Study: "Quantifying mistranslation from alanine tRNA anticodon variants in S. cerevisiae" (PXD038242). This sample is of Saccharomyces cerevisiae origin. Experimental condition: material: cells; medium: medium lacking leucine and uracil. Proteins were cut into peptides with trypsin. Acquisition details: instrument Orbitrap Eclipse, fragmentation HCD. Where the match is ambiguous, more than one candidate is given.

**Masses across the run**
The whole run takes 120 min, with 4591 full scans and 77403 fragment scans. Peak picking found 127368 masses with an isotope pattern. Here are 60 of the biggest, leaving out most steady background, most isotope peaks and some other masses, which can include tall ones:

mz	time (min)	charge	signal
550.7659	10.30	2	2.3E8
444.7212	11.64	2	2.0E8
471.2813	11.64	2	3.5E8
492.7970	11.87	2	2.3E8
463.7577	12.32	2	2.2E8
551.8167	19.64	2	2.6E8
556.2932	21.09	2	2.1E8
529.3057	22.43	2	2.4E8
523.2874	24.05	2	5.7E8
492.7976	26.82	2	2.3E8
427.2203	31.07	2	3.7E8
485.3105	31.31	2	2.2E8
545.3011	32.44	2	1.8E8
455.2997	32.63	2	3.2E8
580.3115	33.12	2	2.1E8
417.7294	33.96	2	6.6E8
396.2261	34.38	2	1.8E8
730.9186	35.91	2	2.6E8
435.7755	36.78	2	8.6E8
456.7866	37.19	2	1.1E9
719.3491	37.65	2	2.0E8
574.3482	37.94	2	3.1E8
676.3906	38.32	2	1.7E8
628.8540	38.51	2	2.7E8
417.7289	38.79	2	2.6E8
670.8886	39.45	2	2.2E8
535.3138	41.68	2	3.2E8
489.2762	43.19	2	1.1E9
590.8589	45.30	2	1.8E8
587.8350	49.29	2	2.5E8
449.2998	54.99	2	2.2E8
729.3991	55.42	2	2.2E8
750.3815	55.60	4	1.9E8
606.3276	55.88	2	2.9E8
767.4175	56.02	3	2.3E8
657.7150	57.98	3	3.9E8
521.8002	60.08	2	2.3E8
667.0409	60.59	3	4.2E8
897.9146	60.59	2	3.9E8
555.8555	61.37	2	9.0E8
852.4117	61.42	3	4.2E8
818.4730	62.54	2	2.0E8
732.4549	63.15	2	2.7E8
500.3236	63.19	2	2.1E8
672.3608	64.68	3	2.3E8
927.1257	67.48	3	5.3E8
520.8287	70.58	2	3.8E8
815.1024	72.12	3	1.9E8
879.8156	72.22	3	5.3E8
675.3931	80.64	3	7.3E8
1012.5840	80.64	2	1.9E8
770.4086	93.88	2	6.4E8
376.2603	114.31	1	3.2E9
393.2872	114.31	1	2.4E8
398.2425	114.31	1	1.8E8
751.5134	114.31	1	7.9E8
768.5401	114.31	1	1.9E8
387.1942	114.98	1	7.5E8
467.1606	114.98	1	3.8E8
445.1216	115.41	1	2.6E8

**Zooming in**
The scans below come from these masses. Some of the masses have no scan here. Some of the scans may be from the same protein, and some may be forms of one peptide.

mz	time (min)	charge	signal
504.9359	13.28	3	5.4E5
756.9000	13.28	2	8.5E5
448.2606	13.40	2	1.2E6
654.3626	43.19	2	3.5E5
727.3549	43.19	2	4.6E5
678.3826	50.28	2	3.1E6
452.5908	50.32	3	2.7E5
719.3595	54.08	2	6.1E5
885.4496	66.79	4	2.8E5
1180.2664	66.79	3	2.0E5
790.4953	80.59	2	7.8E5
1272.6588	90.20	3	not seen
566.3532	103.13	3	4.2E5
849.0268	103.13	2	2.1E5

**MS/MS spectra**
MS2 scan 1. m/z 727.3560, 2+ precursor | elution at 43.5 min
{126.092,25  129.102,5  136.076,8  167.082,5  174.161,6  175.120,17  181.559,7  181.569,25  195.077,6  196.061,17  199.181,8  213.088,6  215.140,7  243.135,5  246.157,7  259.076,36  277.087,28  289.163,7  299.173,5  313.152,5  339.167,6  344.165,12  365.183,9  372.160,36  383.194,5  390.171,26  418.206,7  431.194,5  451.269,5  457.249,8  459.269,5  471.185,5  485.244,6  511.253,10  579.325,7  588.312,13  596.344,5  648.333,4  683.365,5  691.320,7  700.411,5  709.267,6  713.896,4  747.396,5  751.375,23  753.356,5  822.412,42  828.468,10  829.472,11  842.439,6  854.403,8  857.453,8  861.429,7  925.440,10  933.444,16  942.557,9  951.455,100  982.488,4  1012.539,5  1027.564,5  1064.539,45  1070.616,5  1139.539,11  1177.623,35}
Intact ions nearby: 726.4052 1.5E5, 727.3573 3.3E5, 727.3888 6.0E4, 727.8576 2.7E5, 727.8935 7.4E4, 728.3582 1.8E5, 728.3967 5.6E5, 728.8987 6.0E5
Best candidate: EM[Oxidation]LIEAYK[Acetyl]ENR
Confidence: secure, 99%
Not ruled out: n/a
Interpreted peaks: {"K(ac)-NH3 immonium": 126.092, "Y immonium": 136.076, "y1": 175.120, "b2-CH4SO": 213.088, "int. IE-CO": 215.140, "int. IE": 243.135, "b2-H2O": 259.076, "b2": 277.087, "y2": 289.163, "b3-H2O": 372.160, "b3": 390.171, "y3": 418.206, "b4-H2O": 485.244, "y4": 588.312, "y5": 751.375, "y6": 822.412, "y7-H2O": 933.444, "y7": 951.455, "y8": 1064.539, "y9": 1177.623}

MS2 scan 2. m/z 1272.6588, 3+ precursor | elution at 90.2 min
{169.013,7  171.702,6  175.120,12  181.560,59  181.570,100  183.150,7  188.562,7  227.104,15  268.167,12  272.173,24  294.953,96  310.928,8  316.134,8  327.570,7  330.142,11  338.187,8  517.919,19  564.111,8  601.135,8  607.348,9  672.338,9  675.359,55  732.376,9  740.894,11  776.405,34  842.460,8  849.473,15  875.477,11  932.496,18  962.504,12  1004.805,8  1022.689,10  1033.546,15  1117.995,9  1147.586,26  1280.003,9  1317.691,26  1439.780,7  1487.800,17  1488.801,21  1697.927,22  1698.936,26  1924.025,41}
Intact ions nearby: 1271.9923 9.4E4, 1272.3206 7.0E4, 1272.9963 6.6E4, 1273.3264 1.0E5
Best candidate: ADQPFITQNTNPYSLSLPEPLGLK[Acetyl]NTGVTPQQFR with an M+2 precursor
Confidence: favoured, 75%
Not ruled out: ADQPFITQN[Deamidated]TNPYSLSLPEPLGLK[Acetyl]NTGVTPQQFR with an M+1 precursor - outside chance, 5%; ADQPFITQNTN[Deamidated]PYSLSLPEPLGLK[Acetyl]NTGVTPQQFR with an M+1 precursor - outside chance, 5%; none of these - outside chance, 15%
Interpreted peaks, taking the likeliest candidate: {"y1": 175.120, "int. PLG": 268.167, "int. NTN": 330.142, "y5^2": 338.187, "int. PEPLGL": 607.348, "b6": 672.338, "y5": 675.359, "y6": 776.405, "y15^2": 849.473, "y7": 875.477, "y8": 932.496, "y9": 1033.546, "y10": 1147.586, "y11": 1317.691, "y13": 1487.800, "y13 isotope": 1488.801, "y15": 1697.927, "y15 isotope": 1698.936, "y17": 1924.025}

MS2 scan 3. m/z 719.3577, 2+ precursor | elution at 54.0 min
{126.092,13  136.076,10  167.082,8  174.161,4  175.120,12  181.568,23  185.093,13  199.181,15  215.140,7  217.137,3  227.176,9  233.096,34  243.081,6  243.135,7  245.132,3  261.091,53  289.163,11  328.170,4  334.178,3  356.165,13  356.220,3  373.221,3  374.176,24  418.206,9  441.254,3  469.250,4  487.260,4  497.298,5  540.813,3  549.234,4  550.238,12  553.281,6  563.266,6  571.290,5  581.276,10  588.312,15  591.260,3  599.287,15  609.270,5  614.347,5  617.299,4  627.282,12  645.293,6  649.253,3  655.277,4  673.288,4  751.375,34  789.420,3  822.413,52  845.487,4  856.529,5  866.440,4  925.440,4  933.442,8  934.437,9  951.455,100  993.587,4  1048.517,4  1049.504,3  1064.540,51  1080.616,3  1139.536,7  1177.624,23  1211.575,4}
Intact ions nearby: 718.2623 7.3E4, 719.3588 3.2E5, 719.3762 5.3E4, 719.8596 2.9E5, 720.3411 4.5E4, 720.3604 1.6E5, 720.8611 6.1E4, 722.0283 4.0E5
Compared with scan 1, this peptide measures about 16.00 Da lighter. Shared peaks include that scan's y2, y3, y4, y5, y6, y7, y8 and y9. Moved by the same mass: that scan's b2 to 261.091, b3 to 374.176.
Best candidate: EMLIEAYK[Acetyl]ENR
Confidence: secure, 99%
Not ruled out: n/a
Interpreted peaks: {"K(ac)-NH3 immonium": 126.092, "Y immonium": 136.076, "y1": 175.120, "int. LI-CO": 199.181, "int. IE-CO": 215.140, "int. ML-CO": 217.137, "int. LI": 227.176, "a2": 233.096, "b2-H2O": 243.081, "int. IE": 243.135, "int. ML": 245.132, "b2": 261.091, "y2": 289.163, "int. YK[Acetyl]": 334.178, "b3-H2O": 356.165, "int. LIE": 356.220, "b3": 374.176, "y3": 418.206, "b4-H2O": 469.250, "b4": 487.260, "y4-NH3": 571.290, "y4": 588.312, "y5": 751.375, "y6": 822.413, "y7-H2O": 933.442, "y7-NH3": 934.437, "y7": 951.455, "y8": 1064.540, "y9": 1177.624}

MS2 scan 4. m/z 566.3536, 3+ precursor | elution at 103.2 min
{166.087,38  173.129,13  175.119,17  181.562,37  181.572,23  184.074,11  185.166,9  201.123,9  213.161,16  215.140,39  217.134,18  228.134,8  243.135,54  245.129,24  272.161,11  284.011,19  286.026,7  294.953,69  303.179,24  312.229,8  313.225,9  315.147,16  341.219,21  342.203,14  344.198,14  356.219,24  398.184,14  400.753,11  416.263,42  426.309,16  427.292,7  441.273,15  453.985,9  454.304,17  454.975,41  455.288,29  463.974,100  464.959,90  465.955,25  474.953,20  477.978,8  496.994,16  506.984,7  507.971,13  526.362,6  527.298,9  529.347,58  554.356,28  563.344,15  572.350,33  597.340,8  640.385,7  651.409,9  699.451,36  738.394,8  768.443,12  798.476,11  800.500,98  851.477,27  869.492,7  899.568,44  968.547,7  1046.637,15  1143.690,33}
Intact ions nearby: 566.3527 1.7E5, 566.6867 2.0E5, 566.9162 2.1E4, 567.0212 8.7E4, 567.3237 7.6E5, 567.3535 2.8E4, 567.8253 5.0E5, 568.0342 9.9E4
Best candidate: LEIVVPFVTK[Acetyl]ILQR
Confidence: secure, 99%
Not ruled out: n/a
Interpreted peaks: {"int. VT-CO": 173.129, "y1": 175.119, "int. IV-CO": 185.166, "int. VT": 201.123, "int. IV": 213.161, "a2": 215.140, "int. PF-CO": 217.134, "b2": 243.135, "int. PF": 245.129, "int. TK[Acetyl]": 272.161, "y2": 303.179, "int. IVV": 312.229, "int. EIV": 342.203, "int. VPF": 344.198, "b3": 356.219, "y6^2": 400.753, "y3": 416.263, "a4": 427.292, "int. EIVV": 441.273, "b4": 455.288, "a5": 526.362, "y4": 529.347, "b5": 554.356, "y9-H2O^2": 563.344, "y9^2": 572.350, "b6": 651.409, "y5": 699.451, "b7": 798.476, "y6": 800.500, "y7": 899.568, "y8": 1046.637, "y9": 1143.690}

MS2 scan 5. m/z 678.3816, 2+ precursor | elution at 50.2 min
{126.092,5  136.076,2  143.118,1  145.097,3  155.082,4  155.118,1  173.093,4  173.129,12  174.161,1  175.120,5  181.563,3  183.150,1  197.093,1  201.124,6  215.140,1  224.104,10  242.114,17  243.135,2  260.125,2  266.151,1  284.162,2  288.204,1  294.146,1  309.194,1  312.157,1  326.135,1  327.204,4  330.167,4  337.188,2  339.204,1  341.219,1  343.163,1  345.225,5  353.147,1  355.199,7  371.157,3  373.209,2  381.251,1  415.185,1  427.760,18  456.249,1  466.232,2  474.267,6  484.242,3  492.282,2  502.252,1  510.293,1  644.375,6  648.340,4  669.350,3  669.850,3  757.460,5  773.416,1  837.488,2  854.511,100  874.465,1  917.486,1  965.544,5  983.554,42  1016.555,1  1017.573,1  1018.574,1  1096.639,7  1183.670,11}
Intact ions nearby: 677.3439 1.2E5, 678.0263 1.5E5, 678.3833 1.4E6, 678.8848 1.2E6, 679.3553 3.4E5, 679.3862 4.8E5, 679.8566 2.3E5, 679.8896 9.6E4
Best candidate: ATSIEPLK[Acetyl]EGIR
Confidence: secure, 99%
Not ruled out: n/a
Interpreted peaks: {"K(ac)-NH3 immonium": 126.092, "K(ac) immonium": 143.118, "a2": 145.097, "b2-H2O": 155.082, "b2": 173.093, "int. SI-CO": 173.129, "y1": 175.120, "int. SI": 201.124, "int. IE-CO": 215.140, "b3-H2O": 242.114, "int. IE": 243.135, "b3": 260.125, "y2": 288.204, "int. SIE-H2O": 312.157, "int. SIE": 330.167, "y3": 345.225, "b4-H2O": 355.199, "b4": 373.209, "int. PLK[Acetyl]": 381.251, "y7^2": 427.760, "y4": 474.267, "b5-H2O": 484.242, "y8^2": 492.282, "b5": 502.252, "int. EPLK[Acetyl]": 510.293, "y5": 644.375, "y6": 757.460, "y7-NH3": 837.488, "y7": 854.511, "y8-H2O": 965.544, "y8": 983.554, "y9": 1096.639, "y10": 1183.670}

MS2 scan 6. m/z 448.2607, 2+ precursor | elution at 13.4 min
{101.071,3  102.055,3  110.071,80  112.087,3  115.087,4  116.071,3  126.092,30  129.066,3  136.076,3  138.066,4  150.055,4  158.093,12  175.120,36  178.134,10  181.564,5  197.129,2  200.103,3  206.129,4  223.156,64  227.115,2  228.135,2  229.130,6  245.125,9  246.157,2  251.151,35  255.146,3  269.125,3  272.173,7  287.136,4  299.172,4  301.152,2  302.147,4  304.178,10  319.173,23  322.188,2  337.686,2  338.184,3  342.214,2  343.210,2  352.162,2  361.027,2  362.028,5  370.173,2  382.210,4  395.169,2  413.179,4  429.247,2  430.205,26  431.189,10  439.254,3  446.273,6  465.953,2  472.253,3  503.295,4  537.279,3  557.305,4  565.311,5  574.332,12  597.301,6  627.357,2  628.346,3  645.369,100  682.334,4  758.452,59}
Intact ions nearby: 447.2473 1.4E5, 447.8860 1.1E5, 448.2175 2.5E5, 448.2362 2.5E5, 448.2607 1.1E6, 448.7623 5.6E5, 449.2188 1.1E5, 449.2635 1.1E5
Best candidate: HLAQSLAR
Confidence: secure, 99%
Not ruled out: n/a
Interpreted peaks: {"Q immonium": 101.071, "H immonium": 110.071, "R-NH3 immonium": 112.087, "y1-NH3": 158.093, "y1": 175.120, "int. AQ": 200.103, "a2": 223.156, "y2-NH3": 229.130, "y2": 246.157, "b2": 251.151, "int. AQS-H2O": 269.125, "int. AQS": 287.136, "b3-H2O": 304.178, "b3": 322.188, "y3-NH3": 342.214, "y4-NH3": 429.247, "prec-H2O^2": 439.254, "y4": 446.273, "b5": 537.279, "y5-NH3": 557.305, "y5": 574.332, "y6-H2O": 627.357, "y6-NH3": 628.346, "y6": 645.369, "y7": 758.452}

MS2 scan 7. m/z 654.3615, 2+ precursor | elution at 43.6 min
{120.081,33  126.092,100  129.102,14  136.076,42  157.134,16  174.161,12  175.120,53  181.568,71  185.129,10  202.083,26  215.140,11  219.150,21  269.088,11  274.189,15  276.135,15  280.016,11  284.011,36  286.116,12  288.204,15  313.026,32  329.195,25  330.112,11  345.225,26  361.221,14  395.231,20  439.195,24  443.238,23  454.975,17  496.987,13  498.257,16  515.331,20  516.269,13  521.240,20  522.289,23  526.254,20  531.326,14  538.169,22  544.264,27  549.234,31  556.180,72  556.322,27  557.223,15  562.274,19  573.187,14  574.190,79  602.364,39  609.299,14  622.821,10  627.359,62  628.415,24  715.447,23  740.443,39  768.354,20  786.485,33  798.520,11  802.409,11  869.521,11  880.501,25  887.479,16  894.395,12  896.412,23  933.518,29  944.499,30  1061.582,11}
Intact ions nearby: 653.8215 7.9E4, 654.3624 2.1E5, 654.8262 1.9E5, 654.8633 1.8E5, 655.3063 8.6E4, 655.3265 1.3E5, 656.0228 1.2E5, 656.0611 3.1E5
Best candidate: VFQM[Oxidation]ALAK[Acetyl]SVR
Confidence: secure, 99%
Not ruled out: n/a
Interpreted peaks: {"F immonium": 120.081, "K(ac)-NH3 immonium": 126.092, "y1": 175.120, "a2": 219.150, "y2": 274.189, "y3": 361.221, "y9-H2O^2": 522.289, "y4": 531.326, "y5": 602.364, "y6": 715.447, "y7": 786.485, "y8-CH4SO": 869.521, "y8": 933.518, "y9": 1061.582}

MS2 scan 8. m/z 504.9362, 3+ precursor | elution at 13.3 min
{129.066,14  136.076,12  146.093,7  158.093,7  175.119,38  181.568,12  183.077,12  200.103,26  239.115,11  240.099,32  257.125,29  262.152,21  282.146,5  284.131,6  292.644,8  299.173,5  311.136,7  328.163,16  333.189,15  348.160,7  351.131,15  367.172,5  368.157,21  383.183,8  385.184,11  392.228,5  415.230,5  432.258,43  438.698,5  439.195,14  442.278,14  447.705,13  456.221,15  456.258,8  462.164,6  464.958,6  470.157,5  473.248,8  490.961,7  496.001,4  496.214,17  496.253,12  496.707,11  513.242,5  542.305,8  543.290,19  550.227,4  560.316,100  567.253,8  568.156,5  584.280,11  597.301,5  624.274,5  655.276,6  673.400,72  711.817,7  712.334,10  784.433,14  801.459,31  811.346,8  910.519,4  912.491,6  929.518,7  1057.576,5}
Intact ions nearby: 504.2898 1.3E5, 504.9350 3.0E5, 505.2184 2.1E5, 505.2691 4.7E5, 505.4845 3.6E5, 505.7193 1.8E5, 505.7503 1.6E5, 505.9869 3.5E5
Best candidate: AQQQQQQLQK[Acetyl]SR
Confidence: secure, 99%
Not ruled out: n/a
Interpreted peaks: {"y1-NH3": 158.093, "y1": 175.119, "b2-NH3": 183.077, "b2": 200.103, "int. QQ": 257.125, "y2": 262.152, "int. QK[Acetyl]": 299.173, "b3-NH3": 311.136, "b3": 328.163, "int. QQQ": 385.184, "y6-H2O^2": 392.228, "y3-NH3": 415.230, "y3": 432.258, "b4-NH3": 439.195, "b4": 456.221, "y7-H2O^2": 456.258, "int. QQQQ": 513.242, "y4-H2O": 542.305, "y4-NH3": 543.290, "y4": 560.316, "b5-NH3": 567.253, "b5": 584.280, "y5": 673.400, "b6": 712.334, "y6-NH3": 784.433, "y6": 801.459, "y7-NH3": 912.491, "y7": 929.518, "y8": 1057.576}

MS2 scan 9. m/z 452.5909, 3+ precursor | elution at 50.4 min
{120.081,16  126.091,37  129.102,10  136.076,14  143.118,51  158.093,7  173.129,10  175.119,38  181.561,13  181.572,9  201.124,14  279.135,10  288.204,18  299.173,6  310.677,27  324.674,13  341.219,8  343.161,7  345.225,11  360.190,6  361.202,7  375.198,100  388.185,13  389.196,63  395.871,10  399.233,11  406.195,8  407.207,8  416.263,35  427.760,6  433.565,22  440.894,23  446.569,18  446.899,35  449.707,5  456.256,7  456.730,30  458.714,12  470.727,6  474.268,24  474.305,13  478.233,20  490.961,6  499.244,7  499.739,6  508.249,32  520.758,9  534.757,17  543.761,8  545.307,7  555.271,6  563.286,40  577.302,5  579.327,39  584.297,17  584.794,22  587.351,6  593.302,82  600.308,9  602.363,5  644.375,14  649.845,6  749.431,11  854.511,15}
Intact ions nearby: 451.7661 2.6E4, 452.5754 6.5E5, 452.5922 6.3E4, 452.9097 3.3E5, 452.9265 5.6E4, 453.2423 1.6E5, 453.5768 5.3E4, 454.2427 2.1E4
Same neutral mass as scan 5, at another charge and at about the same time. The peaks in common include that scan's y1, y2, y3, y4, y5, y7 and y7^2.
Best candidate: ATSIEPLK[Acetyl]EGIR
Confidence: probable, 90%
Not ruled out: n/a
Interpreted peaks: {"K(ac)-NH3 immonium": 126.091, "K(ac) immonium": 143.118, "y1-NH3": 158.093, "y1": 175.119, "y2": 288.204, "y3": 345.225, "y7^2": 427.760, "y4-H2O": 456.256, "y4": 474.268, "y5": 644.375, "y7": 854.511}

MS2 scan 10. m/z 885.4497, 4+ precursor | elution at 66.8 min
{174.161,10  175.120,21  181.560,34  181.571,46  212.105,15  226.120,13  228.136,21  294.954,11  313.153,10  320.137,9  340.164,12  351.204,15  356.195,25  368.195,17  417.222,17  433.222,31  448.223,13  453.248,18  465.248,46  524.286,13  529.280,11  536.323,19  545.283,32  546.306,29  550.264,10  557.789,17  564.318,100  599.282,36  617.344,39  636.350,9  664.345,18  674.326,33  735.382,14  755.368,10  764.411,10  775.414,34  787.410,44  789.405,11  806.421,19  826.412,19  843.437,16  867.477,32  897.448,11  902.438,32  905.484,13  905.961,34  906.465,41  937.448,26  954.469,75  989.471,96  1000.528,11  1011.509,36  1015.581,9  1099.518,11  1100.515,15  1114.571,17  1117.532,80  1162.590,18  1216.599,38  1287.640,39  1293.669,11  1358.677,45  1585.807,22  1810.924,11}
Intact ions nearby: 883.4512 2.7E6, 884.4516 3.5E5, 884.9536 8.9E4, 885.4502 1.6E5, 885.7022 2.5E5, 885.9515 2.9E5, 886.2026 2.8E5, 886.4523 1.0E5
Best candidate: LNQPSQSAQPPGVNVPNPQGGIAAVQSDLEQNQR
Confidence: secure, 99%
Not ruled out: n/a
Interpreted peaks: {"y1": 175.120, "int. PN": 212.105, "int. QP": 226.120, "b2": 228.136, "int. QPS": 313.153, "int. NQP": 340.164, "int. PPGV": 351.204, "b3": 356.195, "int. PGVN": 368.195, "y3": 417.222, "b4": 453.248, "int. PPGVN": 465.248, "int. PQGGIA": 524.286, "y4": 545.283, "y9-H2O^2": 550.264, "int. PPGVNV": 564.318, "int. PSQSAQ": 599.282, "y5": 674.326, "b7": 755.368, "y6": 787.410, "b8": 826.412, "y17-NH3^2": 897.448, "y7": 902.438, "y17^2": 905.961, "y17^2 isotope": 906.465, "b9-NH3": 937.448, "b9": 954.469, "y8": 989.471, "y19^2": 1011.509, "y9-H2O": 1099.518, "y9": 1117.532, "y10": 1216.599, "y11": 1287.640, "y12": 1358.677, "y15": 1585.807, "y17": 1810.924}

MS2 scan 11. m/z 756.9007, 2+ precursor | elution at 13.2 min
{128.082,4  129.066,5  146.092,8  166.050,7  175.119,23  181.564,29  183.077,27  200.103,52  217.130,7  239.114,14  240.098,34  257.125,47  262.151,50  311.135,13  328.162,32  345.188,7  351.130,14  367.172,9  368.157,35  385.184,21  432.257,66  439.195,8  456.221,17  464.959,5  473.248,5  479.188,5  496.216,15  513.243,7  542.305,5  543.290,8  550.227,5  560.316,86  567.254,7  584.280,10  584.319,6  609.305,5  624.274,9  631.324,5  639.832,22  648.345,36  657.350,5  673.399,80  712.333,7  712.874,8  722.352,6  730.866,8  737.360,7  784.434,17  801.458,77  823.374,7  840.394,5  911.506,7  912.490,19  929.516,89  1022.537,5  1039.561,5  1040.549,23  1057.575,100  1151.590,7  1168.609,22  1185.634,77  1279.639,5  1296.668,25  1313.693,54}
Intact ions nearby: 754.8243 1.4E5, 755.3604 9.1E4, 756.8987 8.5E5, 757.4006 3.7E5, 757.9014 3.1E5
Same neutral mass as scan 8, in a different charge state and at about the same time. Shared peaks include that scan's y1, y2, y3, y4, y5, y6, y7 and y8.
Best candidate: AQQQQQQLQK[Acetyl]SR
Confidence: secure, 99%
Not ruled out: n/a
Interpreted peaks: {"y1": 175.119, "b2-NH3": 183.077, "b2": 200.103, "int. QQ": 257.125, "y2": 262.151, "b3-NH3": 311.135, "b3": 328.162, "int. QQQ": 385.184, "y3": 432.257, "b4-NH3": 439.195, "b4": 456.221, "int. QQQQ": 513.243, "y4-H2O": 542.305, "y4-NH3": 543.290, "y4": 560.316, "b5-NH3": 567.254, "b5": 584.280, "y9-H2O^2": 584.319, "y10-H2O^2": 648.345, "y10^2": 657.350, "y5": 673.399, "b6": 712.333, "y6-NH3": 784.434, "y6": 801.458, "b7-NH3": 823.374, "b7": 840.394, "y7-H2O": 911.506, "y7-NH3": 912.490, "y7": 929.516, "y8-H2O": 1039.561, "y8-NH3": 1040.549, "y8": 1057.575, "y9-NH3": 1168.609, "y9": 1185.634, "y10-NH3": 1296.668, "y10": 1313.693}

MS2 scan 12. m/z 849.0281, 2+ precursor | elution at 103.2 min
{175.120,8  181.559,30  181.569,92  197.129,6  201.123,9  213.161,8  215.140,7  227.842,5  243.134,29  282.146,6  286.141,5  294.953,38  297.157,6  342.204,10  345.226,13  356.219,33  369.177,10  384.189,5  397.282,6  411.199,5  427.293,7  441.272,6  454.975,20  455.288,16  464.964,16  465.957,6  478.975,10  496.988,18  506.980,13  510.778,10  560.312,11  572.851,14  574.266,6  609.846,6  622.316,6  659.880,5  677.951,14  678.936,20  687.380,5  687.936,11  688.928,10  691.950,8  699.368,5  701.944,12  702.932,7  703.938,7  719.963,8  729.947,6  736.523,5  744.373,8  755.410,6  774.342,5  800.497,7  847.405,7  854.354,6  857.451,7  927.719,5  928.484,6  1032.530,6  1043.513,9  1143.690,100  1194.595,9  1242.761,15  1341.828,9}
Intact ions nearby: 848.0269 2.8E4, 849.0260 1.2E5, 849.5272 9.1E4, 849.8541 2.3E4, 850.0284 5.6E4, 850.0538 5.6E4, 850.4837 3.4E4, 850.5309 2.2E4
The same neutral mass as scan 4, at another charge and at about the same time. Shared peaks include scan 4's b2, b3, b4, y1, y6 and y9.
Best candidate: LEIVVPFVTK[Acetyl]ILQR
Confidence: probable, 90%
Not ruled out: n/a
Interpreted peaks: {"y1": 175.120, "a2": 215.140, "b2": 243.134, "int. EIV": 342.204, "b3": 356.219, "int. K[Acetyl]IL": 397.282, "a4": 427.293, "int. EIVV": 441.272, "b4": 455.288, "b12-H2O^2": 688.928, "y6": 800.497, "y9": 1143.690, "y10": 1242.761, "y11": 1341.828}

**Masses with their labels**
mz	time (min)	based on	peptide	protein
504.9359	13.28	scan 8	AQQQQQQLQK[Acetyl]SR	CDC39
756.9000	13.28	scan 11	AQQQQQQLQK[Acetyl]SR	CDC39
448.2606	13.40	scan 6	HLAQSLAR	CDC39
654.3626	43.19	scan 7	VFQM[Oxidation]ALAK[Acetyl]SVR	CDC39
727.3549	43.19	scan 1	EM[Oxidation]LIEAYK[Acetyl]ENR	CDC39
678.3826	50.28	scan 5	ATSIEPLK[Acetyl]EGIR	CDC39
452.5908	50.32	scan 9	ATSIEPLK[Acetyl]EGIR	CDC39
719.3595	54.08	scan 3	EMLIEAYK[Acetyl]ENR	CDC39
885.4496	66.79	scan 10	LNQPSQSAQPPGVNVPNPQGGIAAVQSDLEQNQR	CDC39
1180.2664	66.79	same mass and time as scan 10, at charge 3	LNQPSQSAQPPGVNVPNPQGGIAAVQSDLEQNQR	CDC39
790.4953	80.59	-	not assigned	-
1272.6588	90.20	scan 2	ADQPFITQNTNPYSLSLPEPLGLK[Acetyl]NTGVTPQQFR with an M+2 precursor (uncertain)	CDC39
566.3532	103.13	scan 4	LEIVVPFVTK[Acetyl]ILQR	CDC39
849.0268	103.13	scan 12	LEIVVPFVTK[Acetyl]ILQR	CDC39

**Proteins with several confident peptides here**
- Scans 1, 2, 3, 4, 5, 6, 7, 8, 9, 10, 11 and 12: 8 peptides of General negative regulator of transcription subunit 1 (CDC39, P25655). These scans cover residues 907-931, 1091-1101, 1146-1165, 1232-1265 and 1320-1365 of its 2108 residues.